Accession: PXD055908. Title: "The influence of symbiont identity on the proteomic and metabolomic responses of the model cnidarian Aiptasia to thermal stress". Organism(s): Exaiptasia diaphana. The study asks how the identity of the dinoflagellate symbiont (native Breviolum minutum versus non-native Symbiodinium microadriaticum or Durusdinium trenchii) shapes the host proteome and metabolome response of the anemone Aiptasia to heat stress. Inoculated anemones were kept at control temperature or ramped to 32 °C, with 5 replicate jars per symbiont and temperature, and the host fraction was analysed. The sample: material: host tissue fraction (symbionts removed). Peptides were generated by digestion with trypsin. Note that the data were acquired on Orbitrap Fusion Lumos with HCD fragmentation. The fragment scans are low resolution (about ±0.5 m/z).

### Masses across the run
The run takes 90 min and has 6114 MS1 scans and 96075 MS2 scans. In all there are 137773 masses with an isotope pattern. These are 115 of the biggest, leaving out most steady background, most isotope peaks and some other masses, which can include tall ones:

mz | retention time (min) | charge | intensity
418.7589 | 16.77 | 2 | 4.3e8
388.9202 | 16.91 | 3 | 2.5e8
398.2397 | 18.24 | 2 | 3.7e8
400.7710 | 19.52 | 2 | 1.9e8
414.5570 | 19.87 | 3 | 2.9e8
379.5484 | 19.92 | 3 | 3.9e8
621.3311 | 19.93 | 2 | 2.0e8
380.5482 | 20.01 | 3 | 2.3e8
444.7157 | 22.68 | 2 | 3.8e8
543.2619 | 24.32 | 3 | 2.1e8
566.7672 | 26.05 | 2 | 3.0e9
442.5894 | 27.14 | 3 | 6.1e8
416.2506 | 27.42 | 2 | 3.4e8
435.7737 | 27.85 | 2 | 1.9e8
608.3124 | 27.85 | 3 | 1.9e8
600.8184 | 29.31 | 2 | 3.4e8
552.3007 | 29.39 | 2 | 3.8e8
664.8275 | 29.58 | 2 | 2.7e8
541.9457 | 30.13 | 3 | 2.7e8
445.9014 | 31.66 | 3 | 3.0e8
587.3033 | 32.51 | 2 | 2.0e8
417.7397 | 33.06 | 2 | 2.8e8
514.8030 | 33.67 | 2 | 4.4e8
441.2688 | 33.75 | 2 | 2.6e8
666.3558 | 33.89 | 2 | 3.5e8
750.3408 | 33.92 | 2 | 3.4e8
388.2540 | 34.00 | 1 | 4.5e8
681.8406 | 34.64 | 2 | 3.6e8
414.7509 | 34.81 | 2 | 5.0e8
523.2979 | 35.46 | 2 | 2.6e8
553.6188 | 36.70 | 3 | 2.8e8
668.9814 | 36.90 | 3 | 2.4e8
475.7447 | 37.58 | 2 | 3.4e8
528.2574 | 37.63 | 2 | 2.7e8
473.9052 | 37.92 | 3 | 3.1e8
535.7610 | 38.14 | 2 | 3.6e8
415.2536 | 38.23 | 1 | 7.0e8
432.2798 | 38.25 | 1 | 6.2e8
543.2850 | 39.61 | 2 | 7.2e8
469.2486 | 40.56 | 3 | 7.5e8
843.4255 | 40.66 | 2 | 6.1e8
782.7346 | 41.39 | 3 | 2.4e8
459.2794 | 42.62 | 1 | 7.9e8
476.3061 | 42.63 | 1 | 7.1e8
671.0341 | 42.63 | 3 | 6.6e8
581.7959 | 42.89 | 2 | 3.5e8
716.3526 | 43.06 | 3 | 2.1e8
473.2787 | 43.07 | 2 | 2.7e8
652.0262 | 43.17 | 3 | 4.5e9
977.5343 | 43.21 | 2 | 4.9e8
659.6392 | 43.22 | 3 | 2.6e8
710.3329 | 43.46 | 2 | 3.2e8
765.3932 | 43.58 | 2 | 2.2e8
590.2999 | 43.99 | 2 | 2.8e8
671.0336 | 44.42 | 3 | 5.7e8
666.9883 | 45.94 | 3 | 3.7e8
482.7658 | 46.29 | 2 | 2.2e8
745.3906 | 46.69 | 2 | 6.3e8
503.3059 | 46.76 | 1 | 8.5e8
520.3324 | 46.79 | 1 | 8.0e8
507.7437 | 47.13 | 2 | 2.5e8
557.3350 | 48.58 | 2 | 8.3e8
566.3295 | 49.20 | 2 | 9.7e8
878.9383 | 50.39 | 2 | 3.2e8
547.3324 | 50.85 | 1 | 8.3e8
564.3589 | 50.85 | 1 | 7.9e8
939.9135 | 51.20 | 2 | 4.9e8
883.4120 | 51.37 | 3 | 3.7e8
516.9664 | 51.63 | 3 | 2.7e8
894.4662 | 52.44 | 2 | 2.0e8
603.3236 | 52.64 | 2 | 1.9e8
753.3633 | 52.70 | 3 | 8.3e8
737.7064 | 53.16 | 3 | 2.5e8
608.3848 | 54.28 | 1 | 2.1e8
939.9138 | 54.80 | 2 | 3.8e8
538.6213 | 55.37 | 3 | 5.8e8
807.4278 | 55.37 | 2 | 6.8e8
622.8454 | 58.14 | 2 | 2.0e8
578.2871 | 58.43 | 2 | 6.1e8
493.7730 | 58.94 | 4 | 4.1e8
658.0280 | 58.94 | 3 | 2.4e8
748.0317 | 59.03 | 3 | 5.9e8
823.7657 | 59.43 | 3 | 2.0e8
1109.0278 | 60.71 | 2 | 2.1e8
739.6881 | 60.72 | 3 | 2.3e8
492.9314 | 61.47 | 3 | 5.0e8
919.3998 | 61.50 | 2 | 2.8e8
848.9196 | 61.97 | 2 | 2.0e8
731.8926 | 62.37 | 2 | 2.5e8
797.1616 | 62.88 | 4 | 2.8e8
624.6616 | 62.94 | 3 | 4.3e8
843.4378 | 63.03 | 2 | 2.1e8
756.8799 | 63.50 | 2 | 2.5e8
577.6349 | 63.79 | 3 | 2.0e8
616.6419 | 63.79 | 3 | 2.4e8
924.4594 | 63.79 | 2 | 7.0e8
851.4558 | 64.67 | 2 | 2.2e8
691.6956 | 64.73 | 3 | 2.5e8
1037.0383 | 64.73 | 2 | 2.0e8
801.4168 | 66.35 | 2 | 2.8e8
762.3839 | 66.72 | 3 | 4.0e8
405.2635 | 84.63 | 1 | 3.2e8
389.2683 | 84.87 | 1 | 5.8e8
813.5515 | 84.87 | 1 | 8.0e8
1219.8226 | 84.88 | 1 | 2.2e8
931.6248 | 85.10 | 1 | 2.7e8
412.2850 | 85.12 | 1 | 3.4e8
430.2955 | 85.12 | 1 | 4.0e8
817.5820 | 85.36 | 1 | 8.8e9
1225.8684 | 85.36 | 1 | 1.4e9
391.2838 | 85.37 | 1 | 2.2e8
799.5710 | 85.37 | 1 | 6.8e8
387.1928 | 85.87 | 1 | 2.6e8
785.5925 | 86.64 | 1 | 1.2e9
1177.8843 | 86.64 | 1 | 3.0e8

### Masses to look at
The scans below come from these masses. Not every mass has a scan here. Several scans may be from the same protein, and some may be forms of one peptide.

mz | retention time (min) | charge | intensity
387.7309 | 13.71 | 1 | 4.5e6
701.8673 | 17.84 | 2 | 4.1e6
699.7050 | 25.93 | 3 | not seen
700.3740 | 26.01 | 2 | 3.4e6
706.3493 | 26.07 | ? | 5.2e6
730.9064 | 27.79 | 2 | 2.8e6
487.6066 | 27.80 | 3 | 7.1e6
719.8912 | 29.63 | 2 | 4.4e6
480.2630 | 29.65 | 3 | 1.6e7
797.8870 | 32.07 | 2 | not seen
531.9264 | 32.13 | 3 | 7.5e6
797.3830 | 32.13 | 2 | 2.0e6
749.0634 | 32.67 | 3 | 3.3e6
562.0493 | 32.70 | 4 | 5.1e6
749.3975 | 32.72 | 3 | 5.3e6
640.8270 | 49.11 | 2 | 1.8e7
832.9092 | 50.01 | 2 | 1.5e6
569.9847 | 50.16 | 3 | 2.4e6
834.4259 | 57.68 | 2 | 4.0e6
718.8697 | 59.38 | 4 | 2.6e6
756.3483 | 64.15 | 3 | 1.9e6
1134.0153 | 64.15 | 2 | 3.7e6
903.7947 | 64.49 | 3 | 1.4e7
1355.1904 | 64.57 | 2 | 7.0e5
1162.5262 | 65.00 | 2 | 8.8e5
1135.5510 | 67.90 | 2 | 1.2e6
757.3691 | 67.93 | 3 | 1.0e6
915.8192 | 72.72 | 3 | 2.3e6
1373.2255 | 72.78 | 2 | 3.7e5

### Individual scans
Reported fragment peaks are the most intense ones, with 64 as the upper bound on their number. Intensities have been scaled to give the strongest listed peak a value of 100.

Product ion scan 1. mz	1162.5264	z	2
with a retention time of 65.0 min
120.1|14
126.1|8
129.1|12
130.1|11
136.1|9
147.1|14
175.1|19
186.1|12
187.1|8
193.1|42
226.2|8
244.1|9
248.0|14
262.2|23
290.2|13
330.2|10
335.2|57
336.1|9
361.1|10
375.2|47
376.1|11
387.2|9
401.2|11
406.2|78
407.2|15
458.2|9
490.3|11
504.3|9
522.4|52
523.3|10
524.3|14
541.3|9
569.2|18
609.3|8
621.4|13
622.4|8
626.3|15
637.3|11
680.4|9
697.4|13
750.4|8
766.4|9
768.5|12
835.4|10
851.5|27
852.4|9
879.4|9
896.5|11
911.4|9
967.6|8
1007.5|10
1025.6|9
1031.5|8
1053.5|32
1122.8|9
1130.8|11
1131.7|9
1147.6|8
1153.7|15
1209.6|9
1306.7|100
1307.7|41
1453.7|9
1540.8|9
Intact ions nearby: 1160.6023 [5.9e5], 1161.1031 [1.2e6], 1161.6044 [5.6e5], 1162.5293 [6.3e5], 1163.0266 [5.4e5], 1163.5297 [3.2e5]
Candidates, best first:
1) [+57.0215]-YNAYGASSFPGVSDTIFDAER, more likely than not, 75%
2) something unlisted, less likely, 25%
Peak identities: 120.1 [imm F], 136.1 [imm Y], 175.1 [y1], 193.1 [a1], 335.2 [b2], 375.2 [y3], 376.1 [y3 iso1], 406.2 [b3], 407.2 [b3 iso1], 490.3 [y4], 541.3 [a4], 569.2 [b4], 609.3 [b5-NH3], 626.3 [b5], 637.3 [y5], 680.4 [b6-NH3], 697.4 [b6], 750.4 [y6], 766.4 [b7-H2O], 851.5 [y7], 852.4 [y7 iso1], 1053.5 [y9], 1153.7 [parent-H2O++], 1209.6 [y11], 1306.7 [y12], 1307.7 [y12 iso1], 1453.7 [y13], 1540.8 [y14]

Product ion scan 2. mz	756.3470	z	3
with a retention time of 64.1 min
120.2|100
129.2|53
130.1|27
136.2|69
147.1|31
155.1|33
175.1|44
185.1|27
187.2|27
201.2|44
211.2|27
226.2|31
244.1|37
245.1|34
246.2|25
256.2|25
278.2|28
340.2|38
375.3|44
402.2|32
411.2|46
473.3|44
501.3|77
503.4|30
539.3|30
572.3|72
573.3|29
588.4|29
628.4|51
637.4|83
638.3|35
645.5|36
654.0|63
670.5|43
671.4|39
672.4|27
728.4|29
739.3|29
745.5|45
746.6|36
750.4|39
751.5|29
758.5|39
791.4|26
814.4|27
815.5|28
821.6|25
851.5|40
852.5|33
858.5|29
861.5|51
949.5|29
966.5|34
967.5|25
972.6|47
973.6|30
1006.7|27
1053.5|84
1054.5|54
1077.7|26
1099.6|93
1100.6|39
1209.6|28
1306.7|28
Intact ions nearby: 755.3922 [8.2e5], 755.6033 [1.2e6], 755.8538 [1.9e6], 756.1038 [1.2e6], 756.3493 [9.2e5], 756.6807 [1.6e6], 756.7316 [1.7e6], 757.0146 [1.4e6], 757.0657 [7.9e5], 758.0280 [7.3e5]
Candidates, best first:
1) YNAYGASSFPGVSDTIFDAER, almost certain, 99%
Peak identities: 120.2 [imm F], 136.2 [imm Y], 175.1 [y1], 278.2 [b2], 375.3 [y3], 637.4 [y5], 638.3 [y5 iso1], 654.0 [y12++], 814.4 [b8], 851.5 [y7], 949.5 [y8-NH3], 966.5 [y8], 967.5 [y8 iso1], 1053.5 [y9], 1054.5 [y9 iso1], 1209.6 [y11], 1306.7 [y12]

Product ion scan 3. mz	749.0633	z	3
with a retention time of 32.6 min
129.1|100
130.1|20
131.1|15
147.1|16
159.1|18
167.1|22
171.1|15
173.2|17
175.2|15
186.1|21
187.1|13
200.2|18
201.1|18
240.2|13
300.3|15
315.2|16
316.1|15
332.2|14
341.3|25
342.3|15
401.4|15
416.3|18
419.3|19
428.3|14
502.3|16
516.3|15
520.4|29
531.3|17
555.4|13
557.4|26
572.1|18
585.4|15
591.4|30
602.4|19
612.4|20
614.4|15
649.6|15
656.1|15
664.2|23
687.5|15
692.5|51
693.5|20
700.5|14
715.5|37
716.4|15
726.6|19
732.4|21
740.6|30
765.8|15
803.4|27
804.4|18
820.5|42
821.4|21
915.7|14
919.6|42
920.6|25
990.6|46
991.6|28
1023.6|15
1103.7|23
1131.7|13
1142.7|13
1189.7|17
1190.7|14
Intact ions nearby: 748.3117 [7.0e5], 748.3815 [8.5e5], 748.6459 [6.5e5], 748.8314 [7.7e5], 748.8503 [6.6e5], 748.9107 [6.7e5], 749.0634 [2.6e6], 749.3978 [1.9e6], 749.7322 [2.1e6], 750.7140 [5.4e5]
Candidates, best first:
1) SAKEDAIKNGQIAVQTATSNAK, almost certain, 99%
Peak identities: 129.1 [y1-H2O], 147.1 [y1], 159.1 [b2], 200.2 [y2-H2O], 201.1 [y2-NH3], 332.2 [y3], 416.3 [b4], 419.3 [y4], 520.4 [y5], 531.3 [b5], 572.1 [b11++], 591.4 [y6], 602.4 [b6], 664.2 [b13++], 687.5 [a7], 692.5 [y7], 693.5 [y7 iso1], 715.5 [b7], 716.4 [b7 iso1], 803.4 [y8-NH3], 804.4 [y8-NH3 iso1], 820.5 [y8], 821.4 [y8 iso1], 915.7 [y18++], 919.6 [y9], 920.6 [y9 iso1], 990.6 [y10], 991.6 [y10 iso1], 1103.7 [y11], 1142.7 [b11]

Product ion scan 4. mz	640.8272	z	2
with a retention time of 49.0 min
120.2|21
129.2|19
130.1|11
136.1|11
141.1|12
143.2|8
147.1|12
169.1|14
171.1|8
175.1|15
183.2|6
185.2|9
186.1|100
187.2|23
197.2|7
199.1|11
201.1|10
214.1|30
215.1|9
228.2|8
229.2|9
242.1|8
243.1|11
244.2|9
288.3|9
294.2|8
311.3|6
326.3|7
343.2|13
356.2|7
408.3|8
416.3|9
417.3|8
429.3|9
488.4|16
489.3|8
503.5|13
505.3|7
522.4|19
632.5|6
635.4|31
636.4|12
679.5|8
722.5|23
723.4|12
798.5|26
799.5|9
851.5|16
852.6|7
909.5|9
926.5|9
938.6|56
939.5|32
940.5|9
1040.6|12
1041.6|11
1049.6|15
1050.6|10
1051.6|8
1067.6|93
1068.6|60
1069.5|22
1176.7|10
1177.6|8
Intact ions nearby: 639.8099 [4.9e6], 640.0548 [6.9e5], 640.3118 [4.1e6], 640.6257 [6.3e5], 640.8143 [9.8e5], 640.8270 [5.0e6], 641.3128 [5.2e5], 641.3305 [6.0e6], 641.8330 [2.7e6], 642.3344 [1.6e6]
Candidates, best first:
1) NVESESFSLLR, almost certain, 99%
Peak identities: 120.2 [imm F], 175.1 [y1], 186.1 [a2], 197.2 [b2-NH3], 214.1 [b2], 288.3 [y2], 326.3 [b3-NH3], 343.2 [b3], 488.4 [y4], 635.4 [y5], 636.4 [y5 iso1], 722.5 [y6], 723.4 [y6 iso1], 851.5 [y7], 852.6 [y7 iso1], 938.6 [y8], 939.5 [y8 iso1], 1049.6 [y9-H2O], 1067.6 [y9], 1068.6 [y9 iso1]

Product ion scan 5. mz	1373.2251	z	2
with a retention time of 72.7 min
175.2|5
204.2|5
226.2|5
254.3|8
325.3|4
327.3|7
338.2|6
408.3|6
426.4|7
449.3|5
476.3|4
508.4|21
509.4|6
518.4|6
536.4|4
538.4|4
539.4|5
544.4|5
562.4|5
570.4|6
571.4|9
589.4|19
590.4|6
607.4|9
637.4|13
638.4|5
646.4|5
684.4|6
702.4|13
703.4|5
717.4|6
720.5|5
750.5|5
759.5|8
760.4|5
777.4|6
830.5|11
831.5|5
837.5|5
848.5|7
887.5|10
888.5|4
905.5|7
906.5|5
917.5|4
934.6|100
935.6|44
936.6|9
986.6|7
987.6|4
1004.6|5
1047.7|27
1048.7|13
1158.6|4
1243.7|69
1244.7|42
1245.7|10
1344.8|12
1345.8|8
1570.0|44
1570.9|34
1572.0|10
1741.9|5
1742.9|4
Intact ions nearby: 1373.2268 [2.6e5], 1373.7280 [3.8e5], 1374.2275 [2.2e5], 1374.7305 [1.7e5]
Candidates, best first:
1) GTIYTALGAGVGDPQTPVLPSIEGIYR, almost certain, 99%
Peak identities: 175.2 [y1], 254.3 [b3-H2O], 338.2 [y2], 508.4 [y4], 509.4 [y4 iso1], 518.4 [b5-H2O], 536.4 [b5], 589.4 [b6-H2O], 607.4 [b6], 637.4 [y5], 638.4 [y5 iso1], 702.4 [b7-H2O], 720.5 [b7], 750.5 [y6], 759.5 [b8-H2O], 760.4 [b8-H2O iso1], 777.4 [b8], 830.5 [b9-H2O], 837.5 [y7], 848.5 [b9], 887.5 [b10-H2O], 905.5 [b10], 906.5 [b10 iso1], 917.5 [y8-NH3], 934.6 [y8], 935.6 [y8 iso1], 986.6 [b11-H2O], 987.6 [b11-H2O iso1], 1004.6 [b11], 1047.7 [y9], 1048.7 [y9 iso1], 1158.6 [b13-H2O], 1243.7 [y11], 1244.7 [y11 iso1], 1344.8 [y12], 1345.8 [y12 iso1], 1570.0 [y14], 1570.9 [y14 iso1], 1741.9 [y16], 1742.9 [y16 iso1]

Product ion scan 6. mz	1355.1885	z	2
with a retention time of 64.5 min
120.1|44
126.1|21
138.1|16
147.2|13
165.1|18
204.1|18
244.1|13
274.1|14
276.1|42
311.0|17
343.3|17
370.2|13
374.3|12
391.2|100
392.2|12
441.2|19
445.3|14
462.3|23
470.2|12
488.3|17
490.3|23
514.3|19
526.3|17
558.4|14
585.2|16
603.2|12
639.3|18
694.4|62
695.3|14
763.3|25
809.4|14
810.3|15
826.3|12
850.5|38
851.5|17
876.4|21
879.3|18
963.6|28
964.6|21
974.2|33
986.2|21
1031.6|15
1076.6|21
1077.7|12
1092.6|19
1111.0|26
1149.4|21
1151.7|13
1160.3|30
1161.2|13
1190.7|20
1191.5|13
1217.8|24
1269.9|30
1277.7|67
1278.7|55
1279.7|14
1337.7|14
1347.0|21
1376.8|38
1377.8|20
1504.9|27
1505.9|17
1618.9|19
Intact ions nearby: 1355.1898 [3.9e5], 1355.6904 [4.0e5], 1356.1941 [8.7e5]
Candidates, best first:
1) FQDVSADLTDLQVSNIIRPASYEK, almost certain, 99%
Peak identities: 147.2 [y1], 276.1 [y2 or b2], 374.3 [b3-NH3], 391.2 [b3], 392.2 [b3 iso1], 462.3 [a4], 490.3 [b4], 526.3 [y4], 694.4 [y6], 695.3 [y6 iso1], 763.3 [b7], 809.4 [y14++], 850.5 [y7], 851.5 [y7 iso1], 876.4 [b8], 963.6 [y8], 964.6 [y8 iso1], 974.2 [y17++], 1031.6 [y18++], 1076.6 [y9], 1077.7 [y9 iso1], 1092.6 [b10 or b20++], 1160.3 [y21++], 1190.7 [y10], 1191.5 [y10 iso1], 1217.8 [y22++ or b22++], 1277.7 [y11], 1278.7 [y11 iso1], 1376.8 [y12], 1377.8 [y12 iso1], 1504.9 [y13], 1505.9 [y13 iso1]

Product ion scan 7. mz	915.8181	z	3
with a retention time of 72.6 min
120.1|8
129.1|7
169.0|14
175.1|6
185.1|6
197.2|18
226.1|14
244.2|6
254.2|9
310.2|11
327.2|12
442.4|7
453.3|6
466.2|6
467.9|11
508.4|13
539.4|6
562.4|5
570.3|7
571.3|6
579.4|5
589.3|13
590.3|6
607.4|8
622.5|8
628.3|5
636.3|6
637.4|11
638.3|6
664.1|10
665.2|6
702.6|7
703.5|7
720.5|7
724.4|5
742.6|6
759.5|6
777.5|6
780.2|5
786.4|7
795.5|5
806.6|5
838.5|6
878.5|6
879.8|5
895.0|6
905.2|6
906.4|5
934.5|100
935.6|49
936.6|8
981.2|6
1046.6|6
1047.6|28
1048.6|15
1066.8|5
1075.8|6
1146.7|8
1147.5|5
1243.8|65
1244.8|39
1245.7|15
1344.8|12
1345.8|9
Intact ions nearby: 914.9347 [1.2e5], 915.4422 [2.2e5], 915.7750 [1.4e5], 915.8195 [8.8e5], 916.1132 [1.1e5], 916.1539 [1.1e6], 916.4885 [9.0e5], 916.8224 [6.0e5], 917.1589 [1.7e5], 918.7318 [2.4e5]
Same neutral mass as scan 5, at another charge and at about the same time. Shared peaks include that scan's b8, y1, y4, y5, y8, y9, y11 and y12.
Candidates, best first:
1) GTIYTALGAGVGDPQTPVLPSIEGIYR, almost certain, 98%
Peak identities: 175.1 [y1], 226.1 [y3++], 244.2 [a3], 254.2 [b3-H2O], 467.9 [y8++], 508.4 [y4], 589.3 [b6-H2O or b13++], 607.4 [b6], 622.5 [y11++], 628.3 [b14-H2O++], 637.4 [y5], 638.3 [y5 iso1], 720.5 [b7], 759.5 [b8-H2O], 777.5 [b8], 934.5 [y8], 935.6 [y8 iso1], 1047.6 [y9], 1048.6 [y9 iso1], 1146.7 [y10], 1147.5 [y10 iso1], 1243.8 [y11], 1244.8 [y11 iso1], 1344.8 [y12], 1345.8 [y12 iso1]

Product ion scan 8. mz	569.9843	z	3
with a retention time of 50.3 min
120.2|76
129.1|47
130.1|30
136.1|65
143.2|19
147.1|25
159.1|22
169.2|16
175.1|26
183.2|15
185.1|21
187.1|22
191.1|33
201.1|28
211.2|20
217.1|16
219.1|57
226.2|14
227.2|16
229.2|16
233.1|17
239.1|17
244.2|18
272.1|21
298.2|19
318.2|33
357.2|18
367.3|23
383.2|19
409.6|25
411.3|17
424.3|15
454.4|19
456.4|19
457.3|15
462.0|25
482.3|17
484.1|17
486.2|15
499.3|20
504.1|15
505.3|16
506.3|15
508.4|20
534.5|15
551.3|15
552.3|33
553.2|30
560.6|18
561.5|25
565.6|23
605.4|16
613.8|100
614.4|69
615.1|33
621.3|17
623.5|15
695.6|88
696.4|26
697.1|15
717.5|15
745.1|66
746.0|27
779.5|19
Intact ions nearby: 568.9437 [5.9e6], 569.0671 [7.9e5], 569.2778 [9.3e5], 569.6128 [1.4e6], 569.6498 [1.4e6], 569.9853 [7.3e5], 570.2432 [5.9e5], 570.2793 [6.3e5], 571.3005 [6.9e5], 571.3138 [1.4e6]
Candidates, best first:
1) AFVYPYGLPGRPLTR as its M+1 isotope, almost certain, 99%
Peak identities: 120.2 [imm F], 136.1 [imm Y], 175.1 [y1], 191.1 [a2], 201.1 [b2-H2O], 219.1 [b2], 318.2 [b3], 456.4 [b8++], 484.1 [y9++], 486.2 [y4], 565.6 [y10++], 613.8 [y11++], 695.6 [y12++], 745.1 [y13++]

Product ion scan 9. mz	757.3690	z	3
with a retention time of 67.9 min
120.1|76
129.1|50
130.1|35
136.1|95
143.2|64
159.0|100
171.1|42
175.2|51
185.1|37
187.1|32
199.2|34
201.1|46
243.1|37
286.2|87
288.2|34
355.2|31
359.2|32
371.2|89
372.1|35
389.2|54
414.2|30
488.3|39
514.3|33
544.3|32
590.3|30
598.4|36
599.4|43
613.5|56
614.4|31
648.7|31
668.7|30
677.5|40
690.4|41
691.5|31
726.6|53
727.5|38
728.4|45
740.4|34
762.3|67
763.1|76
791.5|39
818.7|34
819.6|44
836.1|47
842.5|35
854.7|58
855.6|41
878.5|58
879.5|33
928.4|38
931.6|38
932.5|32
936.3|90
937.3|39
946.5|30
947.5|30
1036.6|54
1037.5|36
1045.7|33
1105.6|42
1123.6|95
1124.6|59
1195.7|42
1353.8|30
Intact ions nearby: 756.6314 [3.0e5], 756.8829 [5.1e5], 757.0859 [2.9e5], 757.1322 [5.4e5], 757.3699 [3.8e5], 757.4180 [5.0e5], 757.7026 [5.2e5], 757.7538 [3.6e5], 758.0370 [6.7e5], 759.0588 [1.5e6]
Candidates, best first:
1) DSWVFGAVDAVSGTSTTTEIAR, almost certain, 99%
Peak identities: 120.1 [imm F], 159.0 [imm W], 175.2 [y1], 359.2 [y3], 371.2 [b3-H2O], 389.2 [b3], 488.3 [y4 or b4], 690.4 [y6], 740.4 [b15++], 791.5 [y7], 818.7 [y17++], 878.5 [y8], 879.5 [y8 iso1], 1036.6 [y10], 1037.5 [y10 iso1], 1123.6 [y11], 1124.6 [y11 iso1]

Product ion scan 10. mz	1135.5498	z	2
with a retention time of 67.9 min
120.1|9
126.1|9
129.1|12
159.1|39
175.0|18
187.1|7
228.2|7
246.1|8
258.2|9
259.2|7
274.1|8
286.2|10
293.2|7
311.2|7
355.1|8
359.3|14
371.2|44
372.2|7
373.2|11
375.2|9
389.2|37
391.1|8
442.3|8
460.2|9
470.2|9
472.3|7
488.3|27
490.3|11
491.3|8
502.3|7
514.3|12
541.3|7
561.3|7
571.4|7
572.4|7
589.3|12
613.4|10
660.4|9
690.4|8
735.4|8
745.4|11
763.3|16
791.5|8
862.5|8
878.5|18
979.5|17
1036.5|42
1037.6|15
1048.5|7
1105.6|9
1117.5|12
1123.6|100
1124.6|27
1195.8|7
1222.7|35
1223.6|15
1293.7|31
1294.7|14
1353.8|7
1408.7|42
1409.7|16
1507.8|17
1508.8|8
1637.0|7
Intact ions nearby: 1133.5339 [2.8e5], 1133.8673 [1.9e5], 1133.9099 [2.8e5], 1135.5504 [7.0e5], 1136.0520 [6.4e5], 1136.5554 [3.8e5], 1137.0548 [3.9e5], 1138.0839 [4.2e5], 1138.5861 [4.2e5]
Same neutral mass as scan 9, in a different charge state and at about the same time. Recurring here: scan 9's b3, y3, y6, y7, y8, y10 and y11.
Candidates, best first:
1) DSWVFGAVDAVSGTSTTTEIAR, almost certain, 98%
Peak identities: 120.1 [imm F], 159.1 [imm W], 175.0 [a2 or y1], 228.2 [y2-H2O], 246.1 [y2], 359.3 [y3], 371.2 [b3-H2O], 389.2 [b3], 460.2 [a4], 470.2 [b4-H2O], 488.3 [b4 or y4], 571.4 [y5-H2O], 572.4 [y5-NH3], 589.3 [y5], 690.4 [y6], 735.4 [a7], 745.4 [b7-H2O], 763.3 [b7], 791.5 [y7], 862.5 [b8], 878.5 [y8], 979.5 [y9], 1036.5 [y10], 1037.6 [y10 iso1], 1048.5 [b10], 1105.6 [y11-H2O], 1123.6 [y11], 1124.6 [y11 iso1], 1222.7 [y12], 1223.6 [y12 iso1], 1293.7 [y13], 1294.7 [y13 iso1], 1408.7 [y14], 1409.7 [y14 iso1], 1507.8 [y15], 1508.8 [y15 iso1]

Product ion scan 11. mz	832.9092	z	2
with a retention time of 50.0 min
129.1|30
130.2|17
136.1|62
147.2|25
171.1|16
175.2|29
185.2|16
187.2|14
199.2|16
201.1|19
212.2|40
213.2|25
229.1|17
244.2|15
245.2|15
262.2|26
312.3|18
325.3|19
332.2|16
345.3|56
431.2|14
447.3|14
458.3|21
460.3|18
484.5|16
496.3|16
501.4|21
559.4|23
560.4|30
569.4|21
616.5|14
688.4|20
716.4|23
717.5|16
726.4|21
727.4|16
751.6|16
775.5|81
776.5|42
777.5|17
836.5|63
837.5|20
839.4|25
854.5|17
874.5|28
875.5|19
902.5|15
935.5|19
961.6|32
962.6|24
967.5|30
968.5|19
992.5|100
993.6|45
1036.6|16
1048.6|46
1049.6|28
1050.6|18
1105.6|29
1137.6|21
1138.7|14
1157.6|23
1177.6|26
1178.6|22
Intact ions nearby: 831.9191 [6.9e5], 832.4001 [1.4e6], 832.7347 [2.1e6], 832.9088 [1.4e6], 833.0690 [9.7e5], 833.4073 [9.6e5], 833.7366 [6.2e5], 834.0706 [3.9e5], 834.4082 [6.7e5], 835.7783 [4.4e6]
Candidates, best first:
1) LDSDEIGVGYDVVQR, almost certain, 99%
Peak identities: 136.1 [imm Y], 175.2 [y1], 201.1 [a2], 229.1 [b2], 431.2 [b4], 501.4 [y4], 560.4 [b5], 616.5 [y5], 836.5 [y7], 837.5 [y7 iso1], 935.5 [y8], 992.5 [y9], 993.6 [y9 iso1], 1105.6 [y10]

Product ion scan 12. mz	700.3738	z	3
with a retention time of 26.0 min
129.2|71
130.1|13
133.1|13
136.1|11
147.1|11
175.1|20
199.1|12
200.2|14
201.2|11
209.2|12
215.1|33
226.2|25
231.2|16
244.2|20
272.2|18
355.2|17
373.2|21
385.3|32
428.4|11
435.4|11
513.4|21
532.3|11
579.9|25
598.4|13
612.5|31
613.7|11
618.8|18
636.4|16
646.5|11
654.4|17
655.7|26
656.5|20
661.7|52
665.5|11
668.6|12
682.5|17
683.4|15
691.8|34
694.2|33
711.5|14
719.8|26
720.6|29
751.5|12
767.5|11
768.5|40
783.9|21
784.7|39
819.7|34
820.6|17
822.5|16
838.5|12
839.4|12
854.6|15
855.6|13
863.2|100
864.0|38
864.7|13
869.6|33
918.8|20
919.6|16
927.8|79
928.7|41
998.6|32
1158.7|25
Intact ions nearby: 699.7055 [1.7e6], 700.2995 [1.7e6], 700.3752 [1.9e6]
Candidates, best first:
1) DKESAKENINIALNERPR as its M+2 isotope, almost certain, 99%
Peak identities: 175.1 [y1], 226.2 [b2-H2O], 244.2 [b2], 272.2 [y2], 355.2 [b3-H2O], 373.2 [b3], 428.4 [y3 or y7++], 598.4 [y10++], 618.8 [y16+++], 661.7 [y17+++], 719.8 [y12++], 767.5 [y6-NH3], 783.9 [y13++], 819.7 [y14++], 838.5 [y7-NH3], 863.2 [y15++], 927.8 [y16++]

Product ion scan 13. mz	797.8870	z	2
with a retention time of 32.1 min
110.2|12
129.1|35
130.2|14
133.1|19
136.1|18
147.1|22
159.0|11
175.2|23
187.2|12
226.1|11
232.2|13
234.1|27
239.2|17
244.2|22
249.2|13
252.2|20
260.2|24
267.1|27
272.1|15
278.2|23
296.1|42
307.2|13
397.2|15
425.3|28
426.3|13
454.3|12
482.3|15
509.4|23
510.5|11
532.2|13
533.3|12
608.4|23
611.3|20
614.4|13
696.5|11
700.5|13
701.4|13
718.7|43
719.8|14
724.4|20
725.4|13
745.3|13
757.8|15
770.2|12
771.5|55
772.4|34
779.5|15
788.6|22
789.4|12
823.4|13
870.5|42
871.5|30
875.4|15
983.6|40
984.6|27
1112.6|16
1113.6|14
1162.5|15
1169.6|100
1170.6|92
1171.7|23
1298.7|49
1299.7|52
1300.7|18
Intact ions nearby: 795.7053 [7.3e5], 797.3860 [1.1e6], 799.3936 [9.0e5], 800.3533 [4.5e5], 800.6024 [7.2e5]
Candidates, best first:
1) GTHEGELVYVNYGR as its M+1 isotope, almost certain, 99%
Peak identities: 110.2 [imm H], 136.1 [imm Y], 159.0 [b2], 175.2 [y1], 232.2 [y2], 278.2 [b3-H2O], 296.1 [b3], 397.2 [a4], 425.3 [b4], 454.3 [a5], 482.3 [b5], 509.4 [y4], 608.4 [y5], 611.3 [b6], 696.5 [a7], 718.7 [y12++], 724.4 [b7], 771.5 [y6], 772.4 [y6 iso1], 788.6 [parent-H2O++], 823.4 [b8], 870.5 [y7], 871.5 [y7 iso1], 983.6 [y8], 984.6 [y8 iso1], 1112.6 [y9], 1113.6 [y9 iso1], 1169.6 [y10], 1170.6 [y10 iso1], 1298.7 [y11]

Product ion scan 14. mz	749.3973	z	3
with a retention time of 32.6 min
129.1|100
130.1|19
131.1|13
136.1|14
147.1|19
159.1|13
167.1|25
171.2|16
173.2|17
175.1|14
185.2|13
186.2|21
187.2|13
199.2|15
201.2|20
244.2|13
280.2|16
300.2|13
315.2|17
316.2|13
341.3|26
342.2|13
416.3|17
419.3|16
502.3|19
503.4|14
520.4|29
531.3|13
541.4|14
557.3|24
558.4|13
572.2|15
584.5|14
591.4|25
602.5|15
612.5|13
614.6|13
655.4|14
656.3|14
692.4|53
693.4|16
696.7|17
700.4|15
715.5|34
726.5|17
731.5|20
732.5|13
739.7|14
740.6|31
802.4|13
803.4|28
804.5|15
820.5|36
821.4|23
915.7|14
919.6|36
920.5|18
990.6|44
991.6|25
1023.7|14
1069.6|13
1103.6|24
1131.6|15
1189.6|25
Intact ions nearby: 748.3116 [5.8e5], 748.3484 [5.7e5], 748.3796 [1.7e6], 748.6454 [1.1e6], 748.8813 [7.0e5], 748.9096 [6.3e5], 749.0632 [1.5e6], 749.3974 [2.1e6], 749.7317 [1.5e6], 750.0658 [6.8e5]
Candidates, best first:
1) SAKEDAIKNGQIAVQTATSNAK as its M+1 isotope, almost certain, 98%
Peak identities: 129.1 [y1-H2O], 147.1 [y1], 159.1 [b2], 201.2 [y2-NH3], 416.3 [b4], 419.3 [y4], 520.4 [y5], 531.3 [b5], 572.2 [b11++], 591.4 [y6], 602.5 [b6], 692.4 [y7], 693.4 [y7 iso1], 715.5 [b7], 803.4 [y8-NH3], 804.5 [y8-NH3 iso1], 820.5 [y8], 821.4 [y8 iso1], 915.7 [y18++], 919.6 [y9], 920.5 [y9 iso1], 990.6 [y10], 991.6 [y10 iso1], 1103.6 [y11]

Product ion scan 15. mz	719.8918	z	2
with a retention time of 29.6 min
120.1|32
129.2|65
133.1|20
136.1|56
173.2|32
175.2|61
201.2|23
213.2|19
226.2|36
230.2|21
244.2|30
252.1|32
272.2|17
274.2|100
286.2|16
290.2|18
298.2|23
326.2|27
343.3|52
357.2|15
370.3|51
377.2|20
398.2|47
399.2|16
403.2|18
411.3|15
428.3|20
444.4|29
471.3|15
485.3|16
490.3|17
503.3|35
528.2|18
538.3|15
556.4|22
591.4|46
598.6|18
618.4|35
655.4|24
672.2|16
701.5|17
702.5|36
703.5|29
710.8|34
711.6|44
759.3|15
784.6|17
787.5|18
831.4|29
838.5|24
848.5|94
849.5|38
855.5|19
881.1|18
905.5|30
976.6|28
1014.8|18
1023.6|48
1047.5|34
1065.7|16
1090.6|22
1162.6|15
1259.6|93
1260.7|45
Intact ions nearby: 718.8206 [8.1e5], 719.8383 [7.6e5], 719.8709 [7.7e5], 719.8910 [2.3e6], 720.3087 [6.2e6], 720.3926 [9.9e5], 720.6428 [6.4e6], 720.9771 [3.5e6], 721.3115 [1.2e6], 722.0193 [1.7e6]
Candidates, best first:
1) ENINIALNERPR, highly likely, 90%
Peak identities: 175.2 [y1], 226.2 [b2-H2O], 244.2 [b2], 272.2 [y2], 357.2 [b3], 411.3 [y3-NH3], 428.3 [y3], 471.3 [b4], 556.4 [a5], 598.6 [y10++], 655.4 [b6 or y11++], 710.8 [parent-H2O++], 784.6 [y6], 838.5 [y7-NH3], 855.5 [y7], 1065.7 [y9-NH3]

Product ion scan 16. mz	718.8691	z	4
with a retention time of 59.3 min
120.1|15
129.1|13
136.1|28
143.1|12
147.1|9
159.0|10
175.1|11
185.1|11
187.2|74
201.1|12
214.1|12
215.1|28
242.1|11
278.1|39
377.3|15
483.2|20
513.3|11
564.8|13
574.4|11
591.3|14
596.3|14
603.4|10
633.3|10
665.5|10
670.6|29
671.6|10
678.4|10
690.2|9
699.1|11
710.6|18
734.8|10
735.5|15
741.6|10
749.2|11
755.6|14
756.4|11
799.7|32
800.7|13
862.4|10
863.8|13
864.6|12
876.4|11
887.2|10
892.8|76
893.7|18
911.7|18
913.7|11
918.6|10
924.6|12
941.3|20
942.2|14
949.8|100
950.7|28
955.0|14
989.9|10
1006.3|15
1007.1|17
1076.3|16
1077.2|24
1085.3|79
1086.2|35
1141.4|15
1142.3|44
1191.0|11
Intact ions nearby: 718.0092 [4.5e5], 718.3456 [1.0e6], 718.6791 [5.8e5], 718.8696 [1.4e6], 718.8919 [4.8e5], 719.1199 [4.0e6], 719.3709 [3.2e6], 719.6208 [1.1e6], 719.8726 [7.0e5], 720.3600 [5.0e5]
Candidates, best first:
1) TIYNVIGTINGEEEPDRYVLIGNHR, almost certain, 99%
Peak identities: 136.1 [imm Y], 175.1 [y1], 187.2 [a2], 215.1 [b2], 242.1 [y4++], 483.2 [y4], 591.3 [b5], 596.3 [y5], 734.8 [y12++], 799.7 [y13++], 862.4 [b8], 892.8 [y15++], 924.6 [y24+++], 949.8 [y16++], 1006.3 [y17++], 1085.3 [y19++], 1141.4 [y20++], 1191.0 [y21++]

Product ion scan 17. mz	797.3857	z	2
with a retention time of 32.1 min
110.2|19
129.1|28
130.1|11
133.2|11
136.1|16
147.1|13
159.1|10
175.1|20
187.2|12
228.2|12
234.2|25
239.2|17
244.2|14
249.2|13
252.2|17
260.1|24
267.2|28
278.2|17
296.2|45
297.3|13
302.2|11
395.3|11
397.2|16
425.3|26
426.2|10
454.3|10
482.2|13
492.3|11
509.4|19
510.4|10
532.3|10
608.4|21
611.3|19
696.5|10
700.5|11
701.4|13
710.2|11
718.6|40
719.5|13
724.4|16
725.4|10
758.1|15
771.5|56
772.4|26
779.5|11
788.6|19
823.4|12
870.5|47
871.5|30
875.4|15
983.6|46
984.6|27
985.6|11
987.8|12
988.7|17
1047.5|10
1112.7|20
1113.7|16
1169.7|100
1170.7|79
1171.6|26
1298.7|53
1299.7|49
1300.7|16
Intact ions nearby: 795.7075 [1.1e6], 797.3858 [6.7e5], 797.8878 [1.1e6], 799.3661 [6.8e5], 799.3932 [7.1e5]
Candidates, best first:
1) GTHEGELVYVNYGR, almost certain, 99%
Peak identities: 110.2 [imm H], 136.1 [imm Y], 159.1 [b2], 175.1 [y1], 278.2 [b3-H2O], 296.2 [b3], 395.3 [y3], 397.2 [a4], 425.3 [b4], 426.2 [b4 iso1], 454.3 [a5], 482.2 [b5], 492.3 [y4-NH3 or y8++], 509.4 [y4], 608.4 [y5], 611.3 [b6], 718.6 [y12++], 724.4 [b7], 771.5 [y6], 772.4 [y6 iso1], 788.6 [parent-H2O++], 823.4 [b8], 870.5 [y7], 871.5 [y7 iso1], 983.6 [y8], 984.6 [y8 iso1], 1112.7 [y9], 1113.7 [y9 iso1], 1169.7 [y10], 1170.7 [y10 iso1], 1298.7 [y11], 1299.7 [y11 iso1]

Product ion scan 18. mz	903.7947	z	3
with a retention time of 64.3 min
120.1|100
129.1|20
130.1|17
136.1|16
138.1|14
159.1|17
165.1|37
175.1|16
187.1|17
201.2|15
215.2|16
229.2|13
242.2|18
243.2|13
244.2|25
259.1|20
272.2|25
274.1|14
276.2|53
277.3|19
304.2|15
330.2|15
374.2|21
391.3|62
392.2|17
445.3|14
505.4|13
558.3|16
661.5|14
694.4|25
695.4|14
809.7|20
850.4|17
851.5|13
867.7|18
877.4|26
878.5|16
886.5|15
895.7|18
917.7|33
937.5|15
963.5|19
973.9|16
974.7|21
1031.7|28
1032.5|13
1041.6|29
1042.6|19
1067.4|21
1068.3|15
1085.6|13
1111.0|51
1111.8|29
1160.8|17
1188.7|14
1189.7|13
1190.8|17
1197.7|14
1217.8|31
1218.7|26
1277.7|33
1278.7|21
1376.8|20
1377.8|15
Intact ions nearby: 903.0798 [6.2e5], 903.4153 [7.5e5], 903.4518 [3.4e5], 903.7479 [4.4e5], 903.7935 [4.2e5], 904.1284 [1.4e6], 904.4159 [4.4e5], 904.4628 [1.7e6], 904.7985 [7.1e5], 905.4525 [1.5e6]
Same neutral mass as scan 6, at another charge and at about the same time. Shared peaks include scan 6's y6, y7, y8, y10, y11, y12, y14++ and y18++.
Candidates, best first:
1) FQDVSADLTDLQVSNIIRPASYEK, almost certain, 99%
Peak identities: 120.1 [imm F], 129.1 [y1-H2O], 136.1 [imm Y], 259.1 [b2-NH3 or y2-NH3], 276.2 [y2 or b2], 374.2 [b3-NH3], 391.3 [b3], 392.2 [b3 iso1], 694.4 [y6], 695.4 [y6 iso1], 809.7 [y14++], 850.4 [y7], 917.7 [y16++], 963.5 [y8], 1031.7 [y18++], 1067.4 [y19++], 1111.0 [y20++], 1188.7 [b11-NH3], 1189.7 [b11-NH3 iso1], 1190.8 [y10], 1217.8 [y22++ or b22++], 1277.7 [y11], 1278.7 [y11 iso1], 1376.8 [y12], 1377.8 [y12 iso1]

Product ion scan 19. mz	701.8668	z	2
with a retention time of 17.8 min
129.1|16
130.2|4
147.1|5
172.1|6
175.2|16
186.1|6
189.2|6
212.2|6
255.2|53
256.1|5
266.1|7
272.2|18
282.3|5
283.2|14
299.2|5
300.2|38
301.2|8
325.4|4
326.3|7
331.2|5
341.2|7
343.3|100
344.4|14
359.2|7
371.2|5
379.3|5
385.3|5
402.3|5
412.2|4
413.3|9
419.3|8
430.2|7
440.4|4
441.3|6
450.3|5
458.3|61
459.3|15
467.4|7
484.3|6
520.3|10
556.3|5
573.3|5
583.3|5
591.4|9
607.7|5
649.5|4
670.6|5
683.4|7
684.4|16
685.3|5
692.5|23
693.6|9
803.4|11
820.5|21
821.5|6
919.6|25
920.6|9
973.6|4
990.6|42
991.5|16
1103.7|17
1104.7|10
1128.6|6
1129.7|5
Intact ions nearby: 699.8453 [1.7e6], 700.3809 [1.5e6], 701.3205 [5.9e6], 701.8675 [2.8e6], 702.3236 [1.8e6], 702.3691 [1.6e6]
Against scan 3, the neutral mass is about 842.45 Da lighter. The peaks in common include that scan's y4, y5, y6, y7, y8, y9, y10 and y11. Moved by the same mass: scan 3's b11 to 300.2 (b3 here).
Candidates, best first:
1) NGQIAVQTATSNAK, almost certain, 99%
Peak identities: 129.1 [y1-H2O], 147.1 [y1], 172.1 [b2], 272.2 [a3], 282.3 [b3-H2O], 283.2 [b3-NH3], 300.2 [b3], 385.3 [a4], 402.3 [y4-NH3], 413.3 [b4], 419.3 [y4], 467.4 [b5-NH3], 484.3 [b5], 520.3 [y5], 573.3 [y6-H2O], 583.3 [b6], 591.4 [y6], 683.4 [a7], 692.5 [y7], 693.6 [y7 iso1], 803.4 [y8-NH3], 820.5 [y8], 821.5 [y8 iso1], 919.6 [y9], 920.6 [y9 iso1], 973.6 [y10-NH3], 990.6 [y10], 991.5 [y10 iso1], 1103.7 [y11], 1104.7 [y11 iso1]

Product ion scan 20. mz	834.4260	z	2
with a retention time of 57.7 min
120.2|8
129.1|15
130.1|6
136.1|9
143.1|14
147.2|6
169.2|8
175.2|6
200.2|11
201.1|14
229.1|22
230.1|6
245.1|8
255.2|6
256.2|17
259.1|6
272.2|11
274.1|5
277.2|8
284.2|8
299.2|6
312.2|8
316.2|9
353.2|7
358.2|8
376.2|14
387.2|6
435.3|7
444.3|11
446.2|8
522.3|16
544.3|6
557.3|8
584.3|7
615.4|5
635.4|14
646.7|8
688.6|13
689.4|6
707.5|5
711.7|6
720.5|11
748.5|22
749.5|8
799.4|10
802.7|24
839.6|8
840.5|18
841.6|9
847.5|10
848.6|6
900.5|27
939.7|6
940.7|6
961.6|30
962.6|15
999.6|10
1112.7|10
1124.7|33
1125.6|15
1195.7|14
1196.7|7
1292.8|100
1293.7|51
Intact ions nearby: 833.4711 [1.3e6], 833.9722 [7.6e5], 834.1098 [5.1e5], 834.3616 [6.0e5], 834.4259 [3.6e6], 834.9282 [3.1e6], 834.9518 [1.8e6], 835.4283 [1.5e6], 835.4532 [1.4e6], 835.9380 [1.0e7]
Candidates, best first:
1) VEM[+15.9949]PAYNVLLSYPR, almost certain, 99%
Peak identities: 136.1 [imm Y], 175.2 [y1], 201.1 [a2], 229.1 [b2], 255.2 [y2-NH3], 272.2 [y2], 358.2 [b3-H2O], 376.2 [b3], 435.3 [y3], 522.3 [y4], 544.3 [b5], 635.4 [y5], 707.5 [b6], 720.5 [y12++], 748.5 [y6], 749.5 [y6 iso1], 847.5 [y7], 848.6 [y7 iso1], 961.6 [y8], 962.6 [y8 iso1], 1124.7 [y9], 1125.6 [y9 iso1], 1195.7 [y10], 1196.7 [y10 iso1], 1292.8 [y11], 1293.7 [y11 iso1]

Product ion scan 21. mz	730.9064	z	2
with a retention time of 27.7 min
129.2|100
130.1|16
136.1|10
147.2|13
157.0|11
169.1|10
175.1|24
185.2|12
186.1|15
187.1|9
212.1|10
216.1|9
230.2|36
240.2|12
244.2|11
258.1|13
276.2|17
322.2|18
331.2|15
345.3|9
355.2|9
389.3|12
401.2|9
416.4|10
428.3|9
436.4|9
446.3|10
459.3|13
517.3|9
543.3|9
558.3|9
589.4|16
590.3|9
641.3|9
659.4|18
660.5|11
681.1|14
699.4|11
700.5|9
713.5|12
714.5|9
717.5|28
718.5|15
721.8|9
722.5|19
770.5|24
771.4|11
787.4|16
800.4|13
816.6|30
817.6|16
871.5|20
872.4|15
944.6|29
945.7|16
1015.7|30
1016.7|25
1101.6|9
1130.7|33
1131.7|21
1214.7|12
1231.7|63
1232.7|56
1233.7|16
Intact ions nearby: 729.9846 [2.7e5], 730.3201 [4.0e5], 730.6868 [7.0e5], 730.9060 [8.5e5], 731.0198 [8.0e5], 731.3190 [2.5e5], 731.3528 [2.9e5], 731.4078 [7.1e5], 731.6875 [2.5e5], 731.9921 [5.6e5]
Candidates, best first:
1) TKTDAQVQSILTR, almost certain, 99%
Peak identities: 175.1 [y1], 212.1 [b2-H2O], 230.2 [b2], 258.1 [y2-H2O], 276.2 [y2], 331.2 [b3], 389.3 [y3], 428.3 [b4-H2O], 446.3 [b4], 517.3 [b5], 589.4 [y5], 699.4 [y6-H2O], 717.5 [y6], 718.5 [y6 iso1], 816.6 [y7], 817.6 [y7 iso1], 944.6 [y8], 945.7 [y8 iso1], 1015.7 [y9], 1130.7 [y10], 1131.7 [y10 iso1], 1231.7 [y11], 1232.7 [y11 iso1]

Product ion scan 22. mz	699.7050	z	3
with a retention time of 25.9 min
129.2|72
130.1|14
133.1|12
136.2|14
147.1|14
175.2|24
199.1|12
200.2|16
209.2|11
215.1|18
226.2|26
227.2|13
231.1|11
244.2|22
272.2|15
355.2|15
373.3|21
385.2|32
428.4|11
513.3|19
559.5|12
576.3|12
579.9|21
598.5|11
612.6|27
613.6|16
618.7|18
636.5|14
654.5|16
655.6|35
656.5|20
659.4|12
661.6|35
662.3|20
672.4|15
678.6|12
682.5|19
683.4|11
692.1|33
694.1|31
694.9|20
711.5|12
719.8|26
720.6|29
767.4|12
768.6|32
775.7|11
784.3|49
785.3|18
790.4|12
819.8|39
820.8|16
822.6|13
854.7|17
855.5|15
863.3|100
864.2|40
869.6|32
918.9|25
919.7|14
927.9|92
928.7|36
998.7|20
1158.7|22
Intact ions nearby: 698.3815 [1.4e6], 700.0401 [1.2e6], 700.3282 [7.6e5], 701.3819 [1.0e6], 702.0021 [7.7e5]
Against scan 15, this peptide measures about 658.32 Da heavier. The peaks in common include that scan's y1, y2 and y10++.
Candidates, best first:
1) DKESAKENINIALNERPR, almost certain, 99%
Peak identities: 175.2 [y1], 226.2 [b2-H2O], 244.2 [b2], 272.2 [y2], 355.2 [b3-H2O], 373.3 [b3], 428.4 [y3 or y7++], 513.3 [b5-H2O], 598.5 [y10++], 655.6 [y11++], 659.4 [b6], 661.6 [y17+++], 694.1 [parent-H2O+++], 719.8 [y12++], 767.4 [y6-NH3], 784.3 [y6 or y13++], 819.8 [y14++], 863.3 [y15++], 927.9 [y16++]

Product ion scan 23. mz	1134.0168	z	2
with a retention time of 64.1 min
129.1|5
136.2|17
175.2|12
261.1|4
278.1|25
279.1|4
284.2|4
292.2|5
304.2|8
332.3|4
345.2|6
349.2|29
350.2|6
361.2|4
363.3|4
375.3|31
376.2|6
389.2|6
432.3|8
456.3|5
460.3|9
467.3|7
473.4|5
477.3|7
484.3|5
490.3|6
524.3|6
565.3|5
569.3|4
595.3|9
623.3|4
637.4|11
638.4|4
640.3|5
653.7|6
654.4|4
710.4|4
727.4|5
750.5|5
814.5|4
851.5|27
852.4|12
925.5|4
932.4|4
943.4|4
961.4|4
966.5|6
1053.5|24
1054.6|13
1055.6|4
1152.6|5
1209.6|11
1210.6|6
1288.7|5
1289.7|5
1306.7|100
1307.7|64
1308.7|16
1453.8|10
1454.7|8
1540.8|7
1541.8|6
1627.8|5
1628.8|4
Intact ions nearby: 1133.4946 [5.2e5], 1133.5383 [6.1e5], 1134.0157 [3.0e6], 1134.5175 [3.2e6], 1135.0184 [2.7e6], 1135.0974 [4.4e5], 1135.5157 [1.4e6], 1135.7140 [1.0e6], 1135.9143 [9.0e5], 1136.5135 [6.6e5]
Same neutral mass as scan 2, at another charge and at about the same time. The peaks in common include scan 2's y1, y3, y5, y7, y8, y9, y11 and y12.
Candidates, best first:
1) YNAYGASSFPGVSDTIFDAER, almost certain, 99%
Peak identities: 175.2 [y1], 261.1 [b2-NH3], 278.1 [b2], 304.2 [y2], 332.3 [b3-NH3], 349.2 [b3], 350.2 [b3 iso1], 375.3 [y3], 376.2 [y3 iso1], 484.3 [a4], 490.3 [y4], 569.3 [b5], 623.3 [b6-NH3], 637.4 [y5], 638.4 [y5 iso1], 640.3 [b6], 710.4 [b7-NH3], 727.4 [b7], 750.5 [y6], 851.5 [y7], 852.4 [y7 iso1], 943.4 [b9-H2O], 961.4 [b9], 966.5 [y8], 1053.5 [y9], 1054.6 [y9 iso1], 1152.6 [y10], 1209.6 [y11], 1210.6 [y11 iso1], 1288.7 [y12-H2O], 1289.7 [y12-NH3], 1306.7 [y12], 1307.7 [y12 iso1], 1453.8 [y13], 1454.7 [y13 iso1], 1540.8 [y14], 1541.8 [y14 iso1], 1627.8 [y15], 1628.8 [y15 iso1]

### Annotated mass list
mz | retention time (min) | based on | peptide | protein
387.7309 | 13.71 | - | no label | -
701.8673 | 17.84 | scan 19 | NGQIAVQTATSNAK | Band 7 domain-containing protein (A0A913Y6L4)
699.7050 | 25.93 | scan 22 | DKESAKENINIALNERPR | Band 7 domain-containing protein (A0A913Y6L4)
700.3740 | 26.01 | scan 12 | DKESAKENINIALNERPR as its M+2 isotope | Band 7 domain-containing protein (A0A913Y6L4)
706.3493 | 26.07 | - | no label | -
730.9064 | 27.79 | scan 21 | TKTDAQVQSILTR | Band 7 domain-containing protein (A0A913Y6L4)
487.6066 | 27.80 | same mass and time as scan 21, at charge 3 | TKTDAQVQSILTR | Band 7 domain-containing protein (A0A913Y6L4)
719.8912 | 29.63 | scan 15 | ENINIALNERPR | Band 7 domain-containing protein (A0A913Y6L4)
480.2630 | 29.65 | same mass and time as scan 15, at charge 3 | ENINIALNERPR | Band 7 domain-containing protein (A0A913Y6L4)
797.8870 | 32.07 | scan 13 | GTHEGELVYVNYGR as its M+1 isotope | glutamate carboxypeptidase II (A0A913YJ44)
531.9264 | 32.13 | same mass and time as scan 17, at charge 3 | GTHEGELVYVNYGR | glutamate carboxypeptidase II (A0A913YJ44)
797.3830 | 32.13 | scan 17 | GTHEGELVYVNYGR | glutamate carboxypeptidase II (A0A913YJ44)
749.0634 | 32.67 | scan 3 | SAKEDAIKNGQIAVQTATSNAK | Band 7 domain-containing protein (A0A913Y6L4)
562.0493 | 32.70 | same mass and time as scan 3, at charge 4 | SAKEDAIKNGQIAVQTATSNAK | Band 7 domain-containing protein (A0A913Y6L4)
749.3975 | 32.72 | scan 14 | SAKEDAIKNGQIAVQTATSNAK as its M+1 isotope | Band 7 domain-containing protein (A0A913Y6L4)
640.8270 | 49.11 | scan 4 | NVESESFSLLR | glutamate carboxypeptidase II (A0A913YJ44)
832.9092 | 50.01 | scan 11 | LDSDEIGVGYDVVQR | Band 7 domain-containing protein (A0A913Y6L4)
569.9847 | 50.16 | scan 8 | AFVYPYGLPGRPLTR as its M+1 isotope | glutamate carboxypeptidase II (A0A913YJ44)
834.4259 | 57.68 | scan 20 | VEM[+15.9949]PAYNVLLSYPR | glutamate carboxypeptidase II (A0A913YJ44)
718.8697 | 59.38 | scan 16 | TIYNVIGTINGEEEPDRYVLIGNHR | glutamate carboxypeptidase II (A0A913YJ44)
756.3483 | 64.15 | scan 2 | YNAYGASSFPGVSDTIFDAER | glutamate carboxypeptidase II (A0A913YJ44)
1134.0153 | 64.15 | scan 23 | YNAYGASSFPGVSDTIFDAER | glutamate carboxypeptidase II (A0A913YJ44)
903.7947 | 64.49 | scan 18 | FQDVSADLTDLQVSNIIRPASYEK | Band 7 domain-containing protein (A0A913Y6L4)
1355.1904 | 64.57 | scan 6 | FQDVSADLTDLQVSNIIRPASYEK | Band 7 domain-containing protein (A0A913Y6L4)
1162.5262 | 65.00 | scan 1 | [+57.0215]-YNAYGASSFPGVSDTIFDAER (uncertain) | glutamate carboxypeptidase II (A0A913YJ44), if the peptide is right
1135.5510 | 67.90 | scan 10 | DSWVFGAVDAVSGTSTTTEIAR | glutamate carboxypeptidase II (A0A913YJ44)
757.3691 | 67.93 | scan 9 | DSWVFGAVDAVSGTSTTTEIAR | glutamate carboxypeptidase II (A0A913YJ44)
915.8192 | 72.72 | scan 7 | GTIYTALGAGVGDPQTPVLPSIEGIYR | glutamate carboxypeptidase II (A0A913YJ44)
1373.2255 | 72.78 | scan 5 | GTIYTALGAGVGDPQTPVLPSIEGIYR | glutamate carboxypeptidase II (A0A913YJ44)

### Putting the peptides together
- Scans 2, 4, 5, 7, 8, 9, 10, 13, 16, 17, 20 and 23: 8 peptides of glutamate carboxypeptidase II (A0A913YJ44). These scans cover residues 122-135, 182-195, 273-299, 368-414, 666-676, 688-702 and 711-731 of its 761 residues. Scan 1 may belong here too.
- Scans 3, 6, 11, 12, 14, 15, 18, 19, 21 and 22: 7 peptides of Band 7 domain-containing protein (A0A913Y6L4). These scans cover residues 33-47, 163-186, 190-207, 214-235 and 239-251 of its 303 residues.